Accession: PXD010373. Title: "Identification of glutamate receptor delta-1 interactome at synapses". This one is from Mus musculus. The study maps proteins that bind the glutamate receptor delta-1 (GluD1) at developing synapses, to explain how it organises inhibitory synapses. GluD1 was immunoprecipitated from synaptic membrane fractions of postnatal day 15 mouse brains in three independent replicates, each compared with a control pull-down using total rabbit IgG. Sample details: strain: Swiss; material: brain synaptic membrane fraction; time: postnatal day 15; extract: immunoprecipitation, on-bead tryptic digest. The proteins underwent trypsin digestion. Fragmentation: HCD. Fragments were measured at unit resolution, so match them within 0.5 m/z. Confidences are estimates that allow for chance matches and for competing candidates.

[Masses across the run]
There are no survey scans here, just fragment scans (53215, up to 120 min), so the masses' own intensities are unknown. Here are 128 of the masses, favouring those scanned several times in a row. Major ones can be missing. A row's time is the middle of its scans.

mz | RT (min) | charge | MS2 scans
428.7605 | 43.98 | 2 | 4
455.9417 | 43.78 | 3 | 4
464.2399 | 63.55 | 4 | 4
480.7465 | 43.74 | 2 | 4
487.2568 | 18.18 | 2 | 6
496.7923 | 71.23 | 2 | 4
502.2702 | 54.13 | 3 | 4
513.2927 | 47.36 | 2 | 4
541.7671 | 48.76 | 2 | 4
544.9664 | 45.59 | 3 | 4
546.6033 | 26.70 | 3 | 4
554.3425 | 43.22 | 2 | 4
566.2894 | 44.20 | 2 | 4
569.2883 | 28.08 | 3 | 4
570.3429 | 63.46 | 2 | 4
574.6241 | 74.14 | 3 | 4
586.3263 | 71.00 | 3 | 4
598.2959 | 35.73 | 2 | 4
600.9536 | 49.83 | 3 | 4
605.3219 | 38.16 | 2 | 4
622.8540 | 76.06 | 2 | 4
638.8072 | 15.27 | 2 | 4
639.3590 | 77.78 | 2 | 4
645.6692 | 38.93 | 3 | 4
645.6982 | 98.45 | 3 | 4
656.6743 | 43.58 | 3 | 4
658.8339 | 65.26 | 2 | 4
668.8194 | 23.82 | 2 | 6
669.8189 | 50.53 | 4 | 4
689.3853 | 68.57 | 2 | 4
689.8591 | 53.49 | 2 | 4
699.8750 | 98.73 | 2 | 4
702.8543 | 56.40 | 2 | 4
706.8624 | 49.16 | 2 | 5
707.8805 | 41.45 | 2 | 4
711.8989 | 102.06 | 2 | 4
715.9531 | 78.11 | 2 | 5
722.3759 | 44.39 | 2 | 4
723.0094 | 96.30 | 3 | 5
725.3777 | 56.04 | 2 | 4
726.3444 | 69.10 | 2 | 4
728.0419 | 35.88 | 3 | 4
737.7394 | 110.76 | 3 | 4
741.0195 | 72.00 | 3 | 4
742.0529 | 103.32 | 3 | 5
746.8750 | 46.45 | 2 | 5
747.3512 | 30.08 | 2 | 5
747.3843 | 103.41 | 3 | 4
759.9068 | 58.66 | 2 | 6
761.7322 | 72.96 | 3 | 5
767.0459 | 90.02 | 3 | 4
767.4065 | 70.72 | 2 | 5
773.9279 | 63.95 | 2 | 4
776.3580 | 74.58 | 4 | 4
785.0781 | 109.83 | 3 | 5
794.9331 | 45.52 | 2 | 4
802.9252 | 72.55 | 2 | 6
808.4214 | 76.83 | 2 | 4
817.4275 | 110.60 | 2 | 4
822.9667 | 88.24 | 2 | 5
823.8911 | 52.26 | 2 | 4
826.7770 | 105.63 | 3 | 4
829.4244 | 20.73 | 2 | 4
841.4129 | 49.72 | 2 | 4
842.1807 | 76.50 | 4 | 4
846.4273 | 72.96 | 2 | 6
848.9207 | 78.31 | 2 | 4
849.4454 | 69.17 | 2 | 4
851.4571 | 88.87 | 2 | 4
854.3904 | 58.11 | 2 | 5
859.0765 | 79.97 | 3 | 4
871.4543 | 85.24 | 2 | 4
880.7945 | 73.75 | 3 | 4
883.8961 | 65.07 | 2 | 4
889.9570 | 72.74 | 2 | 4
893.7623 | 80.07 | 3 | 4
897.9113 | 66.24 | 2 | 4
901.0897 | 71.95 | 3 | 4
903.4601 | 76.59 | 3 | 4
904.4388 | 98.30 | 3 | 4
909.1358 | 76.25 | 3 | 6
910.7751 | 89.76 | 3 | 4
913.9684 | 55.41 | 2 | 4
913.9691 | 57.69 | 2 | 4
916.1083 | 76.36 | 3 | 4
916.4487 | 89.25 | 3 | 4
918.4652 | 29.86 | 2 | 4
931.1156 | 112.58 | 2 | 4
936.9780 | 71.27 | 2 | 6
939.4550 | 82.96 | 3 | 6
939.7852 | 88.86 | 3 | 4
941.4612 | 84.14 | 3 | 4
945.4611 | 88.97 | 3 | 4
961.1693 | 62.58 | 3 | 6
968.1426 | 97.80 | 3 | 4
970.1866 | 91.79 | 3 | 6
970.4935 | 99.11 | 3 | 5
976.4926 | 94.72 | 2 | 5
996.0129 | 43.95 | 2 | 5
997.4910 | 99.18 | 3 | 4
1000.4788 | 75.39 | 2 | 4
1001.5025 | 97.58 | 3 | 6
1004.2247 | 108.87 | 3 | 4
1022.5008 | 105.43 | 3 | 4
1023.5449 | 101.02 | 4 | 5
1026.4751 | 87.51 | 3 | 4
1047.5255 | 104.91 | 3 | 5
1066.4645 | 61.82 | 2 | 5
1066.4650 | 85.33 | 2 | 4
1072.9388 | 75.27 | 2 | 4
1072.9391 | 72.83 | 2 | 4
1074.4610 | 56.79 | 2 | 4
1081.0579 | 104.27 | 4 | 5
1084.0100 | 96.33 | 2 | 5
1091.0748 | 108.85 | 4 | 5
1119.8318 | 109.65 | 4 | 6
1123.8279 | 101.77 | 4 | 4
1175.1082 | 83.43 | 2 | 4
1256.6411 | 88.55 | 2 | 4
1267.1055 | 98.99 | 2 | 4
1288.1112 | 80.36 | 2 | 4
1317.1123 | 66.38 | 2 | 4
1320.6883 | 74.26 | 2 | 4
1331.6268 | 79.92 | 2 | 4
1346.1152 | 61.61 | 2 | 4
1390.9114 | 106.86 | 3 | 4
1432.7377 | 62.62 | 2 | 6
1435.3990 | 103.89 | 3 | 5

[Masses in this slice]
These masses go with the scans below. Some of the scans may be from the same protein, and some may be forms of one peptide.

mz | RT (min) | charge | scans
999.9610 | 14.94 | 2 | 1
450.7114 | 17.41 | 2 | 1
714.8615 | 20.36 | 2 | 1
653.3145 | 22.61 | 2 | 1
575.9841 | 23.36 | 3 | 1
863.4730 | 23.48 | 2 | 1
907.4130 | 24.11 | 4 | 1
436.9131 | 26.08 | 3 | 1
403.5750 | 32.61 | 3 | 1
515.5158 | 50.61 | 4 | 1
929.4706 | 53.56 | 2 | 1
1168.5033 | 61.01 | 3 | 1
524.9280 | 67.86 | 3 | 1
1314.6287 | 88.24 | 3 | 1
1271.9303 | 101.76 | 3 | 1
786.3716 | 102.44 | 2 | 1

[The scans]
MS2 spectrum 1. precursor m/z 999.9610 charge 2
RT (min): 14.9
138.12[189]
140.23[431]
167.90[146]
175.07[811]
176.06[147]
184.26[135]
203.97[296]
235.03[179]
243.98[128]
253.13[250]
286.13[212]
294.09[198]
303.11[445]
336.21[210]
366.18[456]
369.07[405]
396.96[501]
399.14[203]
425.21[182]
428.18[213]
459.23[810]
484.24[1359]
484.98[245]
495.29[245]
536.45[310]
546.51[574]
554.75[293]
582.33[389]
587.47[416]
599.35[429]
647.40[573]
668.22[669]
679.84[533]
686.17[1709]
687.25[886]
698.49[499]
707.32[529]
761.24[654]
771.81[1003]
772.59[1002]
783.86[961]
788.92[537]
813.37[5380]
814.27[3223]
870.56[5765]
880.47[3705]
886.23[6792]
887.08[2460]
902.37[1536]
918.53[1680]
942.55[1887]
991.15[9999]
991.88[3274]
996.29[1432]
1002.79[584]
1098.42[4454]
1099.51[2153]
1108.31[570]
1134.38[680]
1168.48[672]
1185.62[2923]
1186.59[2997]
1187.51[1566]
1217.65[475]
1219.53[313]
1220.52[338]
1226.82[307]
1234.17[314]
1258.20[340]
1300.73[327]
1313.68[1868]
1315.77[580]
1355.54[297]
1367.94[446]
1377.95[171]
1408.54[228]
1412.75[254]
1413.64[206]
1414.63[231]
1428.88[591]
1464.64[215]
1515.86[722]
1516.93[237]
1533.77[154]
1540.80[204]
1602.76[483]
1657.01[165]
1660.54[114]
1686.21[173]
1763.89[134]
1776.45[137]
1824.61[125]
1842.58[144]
Peak labels: 175.07 is y1, 303.11 is y2, 459.23 is y4, 587.47 is y5, 813.37 is y7, 1098.42 is y10, 1185.62 is y11, 1313.68 is y12, 1602.76 is y15, 870.56 is y16 2+, 396.96 is b4, 484.24 is b5, 686.17 is b7, 1186.59 is b12, 286.13 is y2-NH3, 668.22 is b7-H2O, 369.07 is a4, 991.15 is precursor-H2O 2+, 991.88 is precursor-NH3 2+, 687.25 is b7 isotope, 1099.51 is y10 isotope, 1187.51 is b12 isotope
Possible peptides:
#1 GSDHSSDKSPSTPEQGVQR, 99%

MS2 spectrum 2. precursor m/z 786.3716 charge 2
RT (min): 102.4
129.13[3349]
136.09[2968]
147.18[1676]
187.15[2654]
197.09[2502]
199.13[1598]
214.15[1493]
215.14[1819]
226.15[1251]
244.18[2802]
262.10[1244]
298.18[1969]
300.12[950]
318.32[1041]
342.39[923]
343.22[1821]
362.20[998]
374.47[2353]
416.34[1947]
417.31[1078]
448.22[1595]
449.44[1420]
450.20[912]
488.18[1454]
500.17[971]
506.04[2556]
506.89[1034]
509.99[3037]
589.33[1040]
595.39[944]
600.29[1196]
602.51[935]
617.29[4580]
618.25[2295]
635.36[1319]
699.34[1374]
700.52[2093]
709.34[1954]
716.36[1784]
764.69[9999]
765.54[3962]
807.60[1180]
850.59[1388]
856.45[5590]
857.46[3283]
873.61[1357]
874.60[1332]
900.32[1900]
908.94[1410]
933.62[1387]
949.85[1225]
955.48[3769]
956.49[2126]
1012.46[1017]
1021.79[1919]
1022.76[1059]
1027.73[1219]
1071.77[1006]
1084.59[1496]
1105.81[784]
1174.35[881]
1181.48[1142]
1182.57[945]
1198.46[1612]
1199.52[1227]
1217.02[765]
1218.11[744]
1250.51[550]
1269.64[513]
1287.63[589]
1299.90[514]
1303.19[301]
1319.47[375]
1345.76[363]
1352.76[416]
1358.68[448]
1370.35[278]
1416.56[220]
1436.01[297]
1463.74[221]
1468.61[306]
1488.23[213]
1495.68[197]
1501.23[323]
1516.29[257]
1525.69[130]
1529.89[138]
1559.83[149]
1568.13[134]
Peak labels: 147.18 is y1, 262.10 is y2, 448.22 is y4, 595.39 is y5, 709.34 is y6, 856.45 is y7, 955.48 is y8, 1084.59 is y9, 1198.46 is y10, 488.18 is b4, 617.29 is b5, 716.36 is b6, 129.13 is y1-H2O, 244.18 is y2-H2O, 343.22 is y3-H2O, 600.29 is b5-NH3, 699.34 is b6-NH3, 589.33 is a5, 136.09 is immonium Y, 618.25 is b5 isotope, 857.46 is y7 isotope, 956.49 is y8 isotope, 1199.52 is y10 isotope
Possible peptides:
#1 [Gln->pyro-Glu]-QYVNEVFNFSVDK, 99%

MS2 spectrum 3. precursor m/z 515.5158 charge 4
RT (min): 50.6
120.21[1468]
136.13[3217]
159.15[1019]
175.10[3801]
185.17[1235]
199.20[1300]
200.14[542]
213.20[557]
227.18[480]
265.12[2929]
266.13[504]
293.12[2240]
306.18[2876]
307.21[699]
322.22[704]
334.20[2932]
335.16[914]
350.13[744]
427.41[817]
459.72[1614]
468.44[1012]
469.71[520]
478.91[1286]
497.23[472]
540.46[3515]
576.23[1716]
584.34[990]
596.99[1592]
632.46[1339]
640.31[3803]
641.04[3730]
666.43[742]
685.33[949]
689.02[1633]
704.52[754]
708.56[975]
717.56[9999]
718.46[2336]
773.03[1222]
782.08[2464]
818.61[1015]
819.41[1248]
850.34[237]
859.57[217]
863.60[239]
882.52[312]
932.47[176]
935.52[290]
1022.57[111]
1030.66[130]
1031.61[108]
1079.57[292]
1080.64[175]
Peak labels: 584.34 is y5, 685.33 is y6, 935.52 is y8, 468.44 is y8 2+, 1022.57 is y9, 1079.57 is y10, 540.46 is y10 2+, 596.99 is y11 2+, 640.31 is y12 2+, 427.41 is y12 3+, 689.02 is y13 2+, 459.72 is y13 3+, 717.56 is y14 2+, 478.91 is y14 3+, 782.08 is y15 2+, 863.60 is y16 2+, 576.23 is y16 3+, 334.20 is b2, 497.23 is b3, 708.56 is y14-H2O 2+, 773.03 is y15-H2O 2+, 306.18 is a2, 120.21 is immonium F, 136.13 is immonium Y, 159.15 is immonium W, 1080.64 is y10 isotope
Possible peptides:
#1 FWYEGPSLGSHLTPRPSK, 99%

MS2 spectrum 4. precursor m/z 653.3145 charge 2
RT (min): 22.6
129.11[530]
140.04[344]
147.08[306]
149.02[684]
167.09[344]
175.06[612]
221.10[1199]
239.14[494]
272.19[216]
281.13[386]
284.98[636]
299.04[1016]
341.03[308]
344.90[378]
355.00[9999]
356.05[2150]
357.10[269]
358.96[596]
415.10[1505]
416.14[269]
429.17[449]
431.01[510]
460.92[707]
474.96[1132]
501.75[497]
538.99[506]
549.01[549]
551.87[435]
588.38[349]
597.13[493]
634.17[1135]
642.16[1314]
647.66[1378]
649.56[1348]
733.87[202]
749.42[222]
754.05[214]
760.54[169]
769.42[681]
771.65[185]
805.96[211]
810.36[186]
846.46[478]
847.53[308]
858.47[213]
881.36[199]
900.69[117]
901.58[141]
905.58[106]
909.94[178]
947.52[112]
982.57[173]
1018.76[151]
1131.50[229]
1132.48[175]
Peak labels: 634.17 is y5, 749.42 is y6, 846.46 is y7, 501.75 is y8 2+, 147.08 is a2, 415.10 is y7-H2O 2+ or y7-NH3 2+, 847.53 is y7 isotope
Possible peptides:
#1 SSERPDTNLMR, 85%

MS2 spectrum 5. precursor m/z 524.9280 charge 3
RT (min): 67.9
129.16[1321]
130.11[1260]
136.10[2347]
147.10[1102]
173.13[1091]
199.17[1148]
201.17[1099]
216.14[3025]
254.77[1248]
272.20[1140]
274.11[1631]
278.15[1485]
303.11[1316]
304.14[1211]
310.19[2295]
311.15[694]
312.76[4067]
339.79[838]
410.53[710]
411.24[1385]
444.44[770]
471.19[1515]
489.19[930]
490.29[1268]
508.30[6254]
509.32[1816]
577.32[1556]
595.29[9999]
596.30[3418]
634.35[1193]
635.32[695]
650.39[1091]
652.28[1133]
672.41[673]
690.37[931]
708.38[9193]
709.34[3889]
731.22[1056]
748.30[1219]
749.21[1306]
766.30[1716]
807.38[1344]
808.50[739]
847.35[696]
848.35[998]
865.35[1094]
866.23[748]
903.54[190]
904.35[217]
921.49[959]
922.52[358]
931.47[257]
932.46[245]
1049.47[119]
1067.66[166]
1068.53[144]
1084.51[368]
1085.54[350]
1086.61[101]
Peak labels: 147.10 is y1, 310.19 is y2, 411.24 is y3, 508.30 is y4, 254.77 is y4 2+, 595.29 is y5, 708.38 is y6, 807.38 is y7, 921.49 is y8, 1084.51 is y9, 216.14 is b2, 303.11 is b3, 489.19 is b4, 652.28 is b5, 766.30 is b6, 865.35 is b7, 129.16 is y1-H2O, 577.32 is y5-H2O, 690.37 is y6-H2O, 471.19 is b4-H2O, 634.35 is b5-H2O, 748.30 is b6-H2O, 847.35 is b7-H2O, 848.35 is b7-NH3, 136.10 is immonium Y, 509.32 is y4 isotope, 596.30 is y5 isotope, 709.34 is y6 isotope, 808.50 is y7 isotope, 866.23 is b7 isotope, 922.52 is y8 isotope
Possible peptides:
#1 SQSWYNVLSPTYK, 99%

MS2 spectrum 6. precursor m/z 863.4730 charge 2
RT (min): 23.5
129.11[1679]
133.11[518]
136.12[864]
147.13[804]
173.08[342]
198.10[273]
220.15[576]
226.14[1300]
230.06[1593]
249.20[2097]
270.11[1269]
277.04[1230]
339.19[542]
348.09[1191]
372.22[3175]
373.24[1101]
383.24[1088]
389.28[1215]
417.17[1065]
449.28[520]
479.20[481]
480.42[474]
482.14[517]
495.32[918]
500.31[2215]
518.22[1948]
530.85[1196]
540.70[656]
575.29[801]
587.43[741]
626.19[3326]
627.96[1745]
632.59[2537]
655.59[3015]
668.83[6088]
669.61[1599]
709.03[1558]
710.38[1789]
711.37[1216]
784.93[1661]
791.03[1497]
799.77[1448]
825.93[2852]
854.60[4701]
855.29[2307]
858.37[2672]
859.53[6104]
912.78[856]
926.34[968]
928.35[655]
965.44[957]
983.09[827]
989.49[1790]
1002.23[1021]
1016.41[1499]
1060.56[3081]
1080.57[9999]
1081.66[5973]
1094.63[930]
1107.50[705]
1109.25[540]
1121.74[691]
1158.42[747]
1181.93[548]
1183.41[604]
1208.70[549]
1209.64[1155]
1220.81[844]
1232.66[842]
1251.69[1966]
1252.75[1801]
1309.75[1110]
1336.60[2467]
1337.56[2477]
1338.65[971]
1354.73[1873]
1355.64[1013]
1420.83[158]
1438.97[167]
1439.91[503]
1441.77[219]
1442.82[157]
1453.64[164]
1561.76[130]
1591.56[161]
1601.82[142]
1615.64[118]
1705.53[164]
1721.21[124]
Peak labels: 372.22 is y3, 710.38 is y6, 1080.57 is y10, 540.70 is y10 2+, 1208.70 is y11, 1309.75 is y12, 655.59 is y12 2+, 417.17 is b4, 518.22 is b5, 858.37 is b8, 1016.41 is b10, 1354.73 is b13, 129.11 is y1-H2O, 965.44 is y9-H2O, 1420.83 is y13-H2O, 270.11 is b3-H2O, 1336.60 is b13-H2O, 1337.56 is b13-NH3, 668.83 is b13-H2O 2+, 1561.76 is b15-H2O, 147.13 is y1 or a2, 854.60 is precursor-H2O 2+, 373.24 is y3 isotope, 1081.66 is y10 isotope, 1338.65 is b13-NH3 isotope, 1355.64 is b13 isotope
Possible peptides:
#1 SSIETKPDASPQLPKK, 99%

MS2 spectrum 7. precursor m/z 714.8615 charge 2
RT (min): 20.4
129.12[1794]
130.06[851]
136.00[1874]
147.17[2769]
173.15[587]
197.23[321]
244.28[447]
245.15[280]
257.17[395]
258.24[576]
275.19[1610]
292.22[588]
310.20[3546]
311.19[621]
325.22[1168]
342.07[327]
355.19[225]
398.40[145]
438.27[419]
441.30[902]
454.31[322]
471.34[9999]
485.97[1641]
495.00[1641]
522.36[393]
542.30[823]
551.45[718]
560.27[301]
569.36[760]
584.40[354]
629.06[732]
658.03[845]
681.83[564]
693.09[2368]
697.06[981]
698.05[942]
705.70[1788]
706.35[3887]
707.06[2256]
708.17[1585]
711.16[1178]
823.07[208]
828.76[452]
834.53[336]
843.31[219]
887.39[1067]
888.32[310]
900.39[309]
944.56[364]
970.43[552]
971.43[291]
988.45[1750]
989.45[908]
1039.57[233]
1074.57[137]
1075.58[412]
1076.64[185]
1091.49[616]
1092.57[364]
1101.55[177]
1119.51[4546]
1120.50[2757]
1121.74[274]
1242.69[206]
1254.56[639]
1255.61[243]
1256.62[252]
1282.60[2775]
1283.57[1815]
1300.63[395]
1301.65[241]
Peak labels: 147.17 is y1, 310.20 is y2, 441.30 is y3, 542.30 is y4, 900.39 is y7, 1256.62 is y10, 173.15 is b2, 887.39 is b8, 988.45 is b9, 495.00 is b9 2+, 1119.51 is b10, 1282.60 is b11, 129.12 is y1-H2O, 292.22 is y2-H2O, 1039.57 is y8-NH3, 355.19 is b4-H2O, 970.43 is b9-H2O, 1101.55 is b10-H2O, 1254.56 is a11, 705.70 is precursor-H2O 2+, 136.00 is immonium Y, 888.32 is b8 isotope, 989.45 is b9 isotope, 1120.50 is b10 isotope, 1283.57 is b11 isotope
Possible peptides:
#1 TATVRETQTMYK, 99%

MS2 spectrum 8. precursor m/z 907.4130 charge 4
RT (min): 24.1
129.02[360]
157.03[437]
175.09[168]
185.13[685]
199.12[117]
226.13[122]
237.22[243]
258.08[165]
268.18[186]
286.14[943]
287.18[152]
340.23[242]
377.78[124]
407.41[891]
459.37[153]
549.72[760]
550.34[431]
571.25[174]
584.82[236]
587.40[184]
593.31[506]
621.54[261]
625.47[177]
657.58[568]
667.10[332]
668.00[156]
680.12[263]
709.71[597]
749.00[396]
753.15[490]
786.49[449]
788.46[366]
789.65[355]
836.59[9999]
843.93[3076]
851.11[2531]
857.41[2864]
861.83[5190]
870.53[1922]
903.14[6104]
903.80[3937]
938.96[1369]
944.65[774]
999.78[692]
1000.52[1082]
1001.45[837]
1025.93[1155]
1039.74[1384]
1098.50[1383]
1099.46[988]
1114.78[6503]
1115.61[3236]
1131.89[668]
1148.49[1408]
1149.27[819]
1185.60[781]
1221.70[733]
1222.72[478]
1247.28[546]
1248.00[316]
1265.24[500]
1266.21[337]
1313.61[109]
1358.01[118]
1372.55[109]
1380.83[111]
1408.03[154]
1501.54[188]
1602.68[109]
Compared with scan 1, this peptide measures about 1627.72 Da heavier. Recurring here: scan 1's y10, y11 and y16 2+.
Peak labels: 407.41 is y7 2+, 1098.50 is y10, 549.72 is y10 2+, 1185.60 is y11, 593.31 is y11 2+, 657.58 is y12 2+, 870.53 is y16 2+, 999.78 is y19 2+, 667.10 is y19 3+, 709.71 is y20 3+, 1039.74 is y29 3+, 1114.78 is y31 3+, 185.13 is b2, 286.14 is b3, 944.65 is b18 2+, 1221.70 is b23 2+, 1265.24 is b24 2+, 938.96 is b27 3+, 857.41 is y24-H2O 3+ or y24-NH3 3+, 1148.49 is b22-H2O 2+ or y32 3+, 903.14 is precursor-H2O 4+, 1099.46 is y10 isotope
Possible peptides:
#1 SPTPQNQDGDTMVEKGSDHSSDKSPSTPEQGVQR, 99%

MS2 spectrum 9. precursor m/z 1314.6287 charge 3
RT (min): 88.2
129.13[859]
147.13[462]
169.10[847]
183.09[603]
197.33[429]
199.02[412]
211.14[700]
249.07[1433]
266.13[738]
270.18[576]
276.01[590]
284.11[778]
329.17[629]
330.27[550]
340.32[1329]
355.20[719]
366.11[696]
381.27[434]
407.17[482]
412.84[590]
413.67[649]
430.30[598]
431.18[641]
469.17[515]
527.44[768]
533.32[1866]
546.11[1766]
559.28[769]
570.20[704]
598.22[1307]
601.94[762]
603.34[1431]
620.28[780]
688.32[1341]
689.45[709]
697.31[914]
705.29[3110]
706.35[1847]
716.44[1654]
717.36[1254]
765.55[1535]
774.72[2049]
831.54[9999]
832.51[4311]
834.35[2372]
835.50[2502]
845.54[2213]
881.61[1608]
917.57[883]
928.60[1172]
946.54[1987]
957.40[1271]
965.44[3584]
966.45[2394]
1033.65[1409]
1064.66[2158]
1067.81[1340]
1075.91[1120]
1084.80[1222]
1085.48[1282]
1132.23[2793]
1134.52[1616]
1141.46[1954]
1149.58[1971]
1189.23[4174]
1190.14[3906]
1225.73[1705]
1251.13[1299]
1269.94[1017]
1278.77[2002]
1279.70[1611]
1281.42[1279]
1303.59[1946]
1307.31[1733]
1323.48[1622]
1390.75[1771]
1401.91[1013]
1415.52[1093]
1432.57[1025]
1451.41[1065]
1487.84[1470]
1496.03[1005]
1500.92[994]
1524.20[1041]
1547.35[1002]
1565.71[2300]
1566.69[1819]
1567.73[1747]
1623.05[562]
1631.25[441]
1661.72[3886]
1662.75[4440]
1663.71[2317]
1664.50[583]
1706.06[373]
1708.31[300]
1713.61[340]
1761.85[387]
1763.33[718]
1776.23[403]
Peak labels: 147.13 is y1, 276.01 is y2, 533.32 is y5, 705.29 is y7, 834.35 is y8, 965.44 is y9, 1064.66 is y10, 1451.41 is y13, 1661.72 is y15, 831.54 is y15 2+, 1189.23 is y22 2+, 329.17 is b3, 430.30 is b4, 845.54 is b8, 946.54 is b9, 1033.65 is b10, 1134.52 is b11, 1278.77 is b13, 1565.71 is b16, 1662.75 is b17, 1761.85 is b18, 881.61 is b18 2+, 1084.80 is b22 2+, 1141.46 is b23 2+, 129.13 is y1-H2O, 688.32 is y7-NH3, 199.02 is b2-NH3, 527.44 is b5-NH3, 928.60 is b9-H2O, 603.34 is a6, 689.45 is y7-NH3 isotope, 706.35 is y7 isotope, 966.45 is y9 isotope, 1279.70 is b13 isotope, 1566.69 is b16 isotope, 1663.71 is b17 isotope
Possible peptides:
#1 KSITNSTLTSTGSSEAPVSFDGLPLEEEVMEGDGSLEK, 99%

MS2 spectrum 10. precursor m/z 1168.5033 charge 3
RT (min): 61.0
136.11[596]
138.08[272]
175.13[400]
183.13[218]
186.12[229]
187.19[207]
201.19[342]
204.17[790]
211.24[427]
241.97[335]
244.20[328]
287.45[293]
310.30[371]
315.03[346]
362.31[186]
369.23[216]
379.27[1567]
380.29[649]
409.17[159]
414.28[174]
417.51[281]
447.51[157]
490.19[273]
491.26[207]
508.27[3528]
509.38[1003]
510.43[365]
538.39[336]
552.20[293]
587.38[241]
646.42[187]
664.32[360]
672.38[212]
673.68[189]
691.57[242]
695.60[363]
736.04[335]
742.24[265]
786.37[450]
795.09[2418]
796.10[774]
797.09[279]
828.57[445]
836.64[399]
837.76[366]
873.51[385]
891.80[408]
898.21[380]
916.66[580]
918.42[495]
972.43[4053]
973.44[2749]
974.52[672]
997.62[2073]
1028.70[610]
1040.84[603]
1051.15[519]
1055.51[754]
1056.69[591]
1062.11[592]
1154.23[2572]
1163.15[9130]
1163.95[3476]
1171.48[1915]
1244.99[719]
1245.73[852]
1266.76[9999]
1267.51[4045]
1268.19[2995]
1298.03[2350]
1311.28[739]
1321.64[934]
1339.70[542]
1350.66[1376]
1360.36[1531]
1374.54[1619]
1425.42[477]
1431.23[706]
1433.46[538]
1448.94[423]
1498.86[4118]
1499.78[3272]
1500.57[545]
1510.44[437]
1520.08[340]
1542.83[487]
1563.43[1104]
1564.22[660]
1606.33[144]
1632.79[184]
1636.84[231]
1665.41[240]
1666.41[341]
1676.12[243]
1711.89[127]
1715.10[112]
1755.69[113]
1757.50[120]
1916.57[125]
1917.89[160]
Peak labels: 175.13 is y1, 508.27 is y4, 786.37 is y6, 972.43 is y8, 795.09 is y13 2+, 997.62 is y16 2+, 1062.11 is y17 2+, 1311.28 is y21 2+, 1266.76 is b22 2+, 1498.86 is b26 2+, 1636.84 is b28 2+, 1665.41 is b29 2+, 490.19 is y4-H2O, 1350.66 is b24-H2O 2+, 379.27 is y3 or b4, 1563.43 is y26 2+ or b27 2+, 136.11 is immonium Y, 509.38 is y4 isotope, 973.44 is y8 isotope
Possible peptides:
#1 TGYGGGFNERENVEYIEREESDGEYDEFGR, 90%

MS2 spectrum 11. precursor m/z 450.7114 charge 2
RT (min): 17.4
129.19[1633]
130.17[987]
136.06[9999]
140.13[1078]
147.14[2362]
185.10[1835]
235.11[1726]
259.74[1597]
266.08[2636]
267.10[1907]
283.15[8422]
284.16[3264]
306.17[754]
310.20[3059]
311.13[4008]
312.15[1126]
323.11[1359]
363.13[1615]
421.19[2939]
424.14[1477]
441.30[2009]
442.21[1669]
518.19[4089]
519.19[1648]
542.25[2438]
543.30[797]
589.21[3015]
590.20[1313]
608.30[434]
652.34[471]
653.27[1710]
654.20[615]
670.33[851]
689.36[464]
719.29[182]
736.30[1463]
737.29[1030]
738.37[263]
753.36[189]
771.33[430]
Relative to scan 7, the neutral mass is about 528.30 Da lighter. Shared peaks include scan 7's y1, y2, y3 and y4.
Peak labels: 147.14 is y1, 310.20 is y2, 441.30 is y3, 542.25 is y4, 670.33 is y5, 771.33 is y6, 129.19 is y1-H2O, 424.14 is y3-NH3, 652.34 is y5-H2O, 653.27 is y5-NH3, 753.36 is y6-H2O, 736.30 is b6-H2O, 136.06 is immonium Y, 543.30 is y4 isotope, 654.20 is y5-NH3 isotope
Possible peptides:
#1 ETQTMYK, 99%

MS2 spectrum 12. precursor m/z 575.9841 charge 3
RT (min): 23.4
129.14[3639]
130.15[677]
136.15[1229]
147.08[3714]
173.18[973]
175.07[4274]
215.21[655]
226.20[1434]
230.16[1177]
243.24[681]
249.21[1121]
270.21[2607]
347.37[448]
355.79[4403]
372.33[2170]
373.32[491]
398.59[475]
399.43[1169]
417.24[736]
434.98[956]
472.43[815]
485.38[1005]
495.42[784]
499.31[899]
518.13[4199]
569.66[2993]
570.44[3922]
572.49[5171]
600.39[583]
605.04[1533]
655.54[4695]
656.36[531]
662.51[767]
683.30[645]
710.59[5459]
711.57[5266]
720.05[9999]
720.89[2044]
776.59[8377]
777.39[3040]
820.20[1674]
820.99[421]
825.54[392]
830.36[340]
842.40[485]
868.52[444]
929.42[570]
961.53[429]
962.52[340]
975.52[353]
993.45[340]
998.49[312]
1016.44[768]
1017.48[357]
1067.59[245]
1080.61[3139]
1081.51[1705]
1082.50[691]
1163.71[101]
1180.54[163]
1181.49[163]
Same neutral mass as scan 6, at another charge and at about the same time. Recurring here: scan 6's b4, b10, y6, y10 and y12 2+.
Peak labels: 147.08 is y1, 485.38 is y4, 243.24 is y4 2+, 710.59 is y6, 355.79 is y6 2+, 399.43 is y7 2+, 868.52 is y8, 434.98 is y8 2+, 1080.61 is y10, 605.04 is y11 2+, 655.54 is y12 2+, 720.05 is y13 2+, 776.59 is y14 2+, 820.20 is y15 2+, 175.07 is b2, 417.24 is b4, 929.42 is b9, 1016.44 is b10, 129.14 is y1-H2O, 270.21 is b3-H2O, 998.49 is b10-H2O, 372.33 is y3 or b7 2+, 518.13 is y14 3+ or b5, 1017.48 is b10 isotope, 1081.51 is y10 isotope
Possible peptides:
#1 SSIETKPDASPQLPKK, 99%

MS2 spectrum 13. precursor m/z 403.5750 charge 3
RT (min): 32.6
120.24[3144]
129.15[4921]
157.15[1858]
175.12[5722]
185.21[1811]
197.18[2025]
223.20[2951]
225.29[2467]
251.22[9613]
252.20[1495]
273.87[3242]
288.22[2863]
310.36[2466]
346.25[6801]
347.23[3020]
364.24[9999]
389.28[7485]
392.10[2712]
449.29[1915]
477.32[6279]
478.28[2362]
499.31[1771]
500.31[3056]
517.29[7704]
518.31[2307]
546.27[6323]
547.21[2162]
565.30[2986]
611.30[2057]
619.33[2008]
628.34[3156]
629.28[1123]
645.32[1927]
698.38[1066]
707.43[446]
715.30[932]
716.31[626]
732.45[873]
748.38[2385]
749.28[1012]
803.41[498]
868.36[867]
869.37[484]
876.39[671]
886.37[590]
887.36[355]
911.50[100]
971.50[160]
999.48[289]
Peak labels: 175.12 is y1, 288.22 is y2, 389.28 is y3, 517.29 is y4, 645.32 is y5, 732.45 is y6, 251.22 is b2, 364.24 is b3, 477.32 is b4, 157.15 is y1-H2O, 499.31 is y4-H2O, 500.31 is y4-NH3, 346.25 is b3-H2O, 273.87 is b5-H2O 2+, 803.41 is b7-NH3, 223.20 is a2, 449.29 is a4, 478.28 is b4 isotope, 518.31 is y4 isotope
Possible peptides:
#1 HLLISQQTLR, 99%

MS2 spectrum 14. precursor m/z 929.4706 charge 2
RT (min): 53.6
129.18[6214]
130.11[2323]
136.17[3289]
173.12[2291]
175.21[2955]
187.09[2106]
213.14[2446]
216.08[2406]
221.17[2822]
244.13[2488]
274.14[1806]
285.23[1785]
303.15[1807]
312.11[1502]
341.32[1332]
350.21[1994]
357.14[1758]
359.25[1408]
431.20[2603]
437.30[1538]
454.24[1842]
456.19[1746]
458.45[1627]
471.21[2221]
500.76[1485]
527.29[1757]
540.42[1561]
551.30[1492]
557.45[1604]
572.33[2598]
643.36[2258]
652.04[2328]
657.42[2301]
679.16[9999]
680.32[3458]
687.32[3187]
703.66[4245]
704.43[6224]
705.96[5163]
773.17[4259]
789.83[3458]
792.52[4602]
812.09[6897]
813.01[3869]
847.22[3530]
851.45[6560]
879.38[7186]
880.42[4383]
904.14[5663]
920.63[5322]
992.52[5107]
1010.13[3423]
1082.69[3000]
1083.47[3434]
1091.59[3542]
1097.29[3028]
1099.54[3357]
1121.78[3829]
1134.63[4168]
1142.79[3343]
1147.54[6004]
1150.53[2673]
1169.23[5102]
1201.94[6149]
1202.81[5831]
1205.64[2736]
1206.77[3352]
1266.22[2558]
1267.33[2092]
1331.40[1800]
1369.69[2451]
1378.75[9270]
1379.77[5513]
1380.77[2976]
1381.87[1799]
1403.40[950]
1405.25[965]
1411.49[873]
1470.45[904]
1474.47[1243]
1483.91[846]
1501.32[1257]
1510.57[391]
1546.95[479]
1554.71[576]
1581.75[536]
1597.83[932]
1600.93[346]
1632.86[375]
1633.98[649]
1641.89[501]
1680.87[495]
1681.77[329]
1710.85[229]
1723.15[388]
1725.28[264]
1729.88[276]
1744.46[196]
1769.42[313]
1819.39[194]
Peak labels: 175.21 is y1, 431.20 is y3, 792.52 is y6, 879.38 is y7, 992.52 is y8, 1091.59 is y9, 1205.64 is y10, 1641.89 is y13, 216.08 is b2, 652.04 is b5, 471.21 is b4-H2O, 285.23 is b3-H2O or y2-H2O, 303.15 is y2 or b3, 136.17 is immonium Y, 880.42 is y7 isotope
Possible peptides:
#1 SQSWYNVLSPTYKQR via the M+1 peak, 99%

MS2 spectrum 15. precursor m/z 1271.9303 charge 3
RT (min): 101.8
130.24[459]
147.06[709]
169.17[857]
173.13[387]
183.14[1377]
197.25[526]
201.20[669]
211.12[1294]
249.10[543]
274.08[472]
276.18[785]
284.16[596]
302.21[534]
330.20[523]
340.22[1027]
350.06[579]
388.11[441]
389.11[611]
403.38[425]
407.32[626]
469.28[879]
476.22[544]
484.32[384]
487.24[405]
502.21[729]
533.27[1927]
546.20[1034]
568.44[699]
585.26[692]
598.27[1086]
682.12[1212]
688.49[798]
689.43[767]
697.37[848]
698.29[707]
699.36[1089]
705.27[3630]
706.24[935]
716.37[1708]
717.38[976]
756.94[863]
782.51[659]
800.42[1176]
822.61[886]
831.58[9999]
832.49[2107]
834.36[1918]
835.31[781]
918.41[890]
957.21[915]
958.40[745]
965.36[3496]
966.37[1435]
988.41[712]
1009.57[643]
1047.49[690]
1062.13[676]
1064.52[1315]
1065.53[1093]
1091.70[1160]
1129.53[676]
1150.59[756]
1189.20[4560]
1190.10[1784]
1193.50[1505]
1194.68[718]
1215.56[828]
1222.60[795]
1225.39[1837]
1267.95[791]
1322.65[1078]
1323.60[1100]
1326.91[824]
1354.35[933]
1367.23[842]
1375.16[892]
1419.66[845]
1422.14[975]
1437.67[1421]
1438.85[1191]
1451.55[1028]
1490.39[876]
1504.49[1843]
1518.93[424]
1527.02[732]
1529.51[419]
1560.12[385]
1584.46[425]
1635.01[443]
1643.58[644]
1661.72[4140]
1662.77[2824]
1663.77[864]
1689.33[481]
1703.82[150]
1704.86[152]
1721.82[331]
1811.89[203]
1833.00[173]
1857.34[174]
Relative to scan 9, the neutral mass is about 128.10 Da lighter. Recurring here: scan 9's y7, y8, y9, y10, y13, y15, y15 2+ and y22 2+. Moved by the same mass: scan 9's b3 to 201.20 (b2 here), b4 to 302.21 (b3 here), b13 to 1150.59 (b12 here), b16 to 1437.67 (b15 here).
Peak labels: 147.06 is y1, 276.18 is y2, 389.11 is y3, 476.22 is y4, 533.27 is y5, 705.27 is y7, 834.36 is y8, 965.36 is y9, 1064.52 is y10, 1193.50 is y11, 1322.65 is y12, 1451.55 is y13, 1661.72 is y15, 831.58 is y15 2+, 1189.20 is y22 2+, 201.20 is b2, 302.21 is b3, 1150.59 is b12, 1437.67 is b15, 1215.56 is y23-H2O 2+, 1323.60 is y25-H2O 2+, 183.14 is b2-H2O, 284.16 is b3-H2O, 699.36 is b7-H2O, 800.42 is b8-H2O, 988.41 is b10-H2O, 1419.66 is b15-H2O, 1703.82 is b18-NH3, 173.13 is a2, 274.08 is a3, 706.24 is y7 isotope, 835.31 is y8 isotope, 966.37 is y9 isotope, 1065.53 is y10 isotope, 1194.68 is y11 isotope, 1438.85 is b15 isotope, 1662.77 is y15 isotope, 1704.86 is b18-NH3 isotope
Possible peptides:
#1 SITNSTLTSTGSSEAPVSFDGLPLEEEVMEGDGSLEK, 99%

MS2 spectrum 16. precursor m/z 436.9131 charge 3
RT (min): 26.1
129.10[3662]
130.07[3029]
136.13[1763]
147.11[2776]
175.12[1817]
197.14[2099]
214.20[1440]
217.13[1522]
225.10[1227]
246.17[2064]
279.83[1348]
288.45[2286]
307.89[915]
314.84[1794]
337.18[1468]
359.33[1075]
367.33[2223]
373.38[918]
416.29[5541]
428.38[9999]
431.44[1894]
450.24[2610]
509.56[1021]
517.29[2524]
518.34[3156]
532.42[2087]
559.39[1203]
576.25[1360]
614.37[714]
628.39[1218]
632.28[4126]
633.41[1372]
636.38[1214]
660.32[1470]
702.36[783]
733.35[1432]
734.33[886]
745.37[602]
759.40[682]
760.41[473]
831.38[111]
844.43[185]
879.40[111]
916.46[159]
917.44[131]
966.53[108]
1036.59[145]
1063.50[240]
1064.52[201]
Peak labels: 147.11 is y1, 246.17 is y2, 197.14 is y3 2+, 450.24 is y4, 636.38 is y5, 733.35 is y6, 367.33 is y6 2+, 431.44 is y7 2+, 576.25 is b4, 337.18 is b5 2+, 916.46 is b7, 1063.50 is b8, 532.42 is b8 2+, 129.10 is y1-H2O, 225.10 is b3 2+ or b5 3+, 136.13 is immonium Y, 734.33 is y6 isotope, 1064.52 is b8 isotope
Possible peptides:
#1 YRKQPWGFVK, 99%

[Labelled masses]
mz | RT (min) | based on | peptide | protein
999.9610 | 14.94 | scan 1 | GSDHSSDKSPSTPEQGVQR | Gramd1b
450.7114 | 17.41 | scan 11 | ETQTMYK | Gramd1b
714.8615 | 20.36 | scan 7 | TATVRETQTMYK | Gramd1b
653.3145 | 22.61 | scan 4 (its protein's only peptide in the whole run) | SSERPDTNLMR | Rims2 (rests on one peptide)
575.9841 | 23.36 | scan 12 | SSIETKPDASPQLPKK | Gramd1b
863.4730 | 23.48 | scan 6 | SSIETKPDASPQLPKK | Gramd1b
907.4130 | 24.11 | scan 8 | SPTPQNQDGDTMVEKGSDHSSDKSPSTPEQGVQR | Gramd1b
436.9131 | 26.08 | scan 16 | YRKQPWGFVK | Gramd1b
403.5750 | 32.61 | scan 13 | HLLISQQTLR | Rbfa
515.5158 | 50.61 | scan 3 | FWYEGPSLGSHLTPRPSK | Rbfa
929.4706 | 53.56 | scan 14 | SQSWYNVLSPTYKQR via the M+1 peak | Gramd1b
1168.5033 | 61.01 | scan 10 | TGYGGGFNERENVEYIEREESDGEYDEFGR | Zranb2
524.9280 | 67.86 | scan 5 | SQSWYNVLSPTYK | Gramd1b
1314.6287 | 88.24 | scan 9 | KSITNSTLTSTGSSEAPVSFDGLPLEEEVMEGDGSLEK | Gramd1b
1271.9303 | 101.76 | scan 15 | SITNSTLTSTGSSEAPVSFDGLPLEEEVMEGDGSLEK | Gramd1b
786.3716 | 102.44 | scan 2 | [Gln->pyro-Glu]-QYVNEVFNFSVDK | Gramd1b

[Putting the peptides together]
- Scans 1, 2, 5, 6, 7, 8, 9, 11, 12, 14, 15 and 16: 11 peptides of Protein Aster-B (Gramd1b, Q80TI0). These scans cover residues 30-63, 80-94, 265-317, 375-387, 442-453 and 504-513 of its 738 residues.
- Scans 3 and 13: 2 peptides of Putative ribosome-binding factor A, mitochondrial (Rbfa, Q6P3B9). These scans cover residues 58-75 and 167-176 of its 350 residues.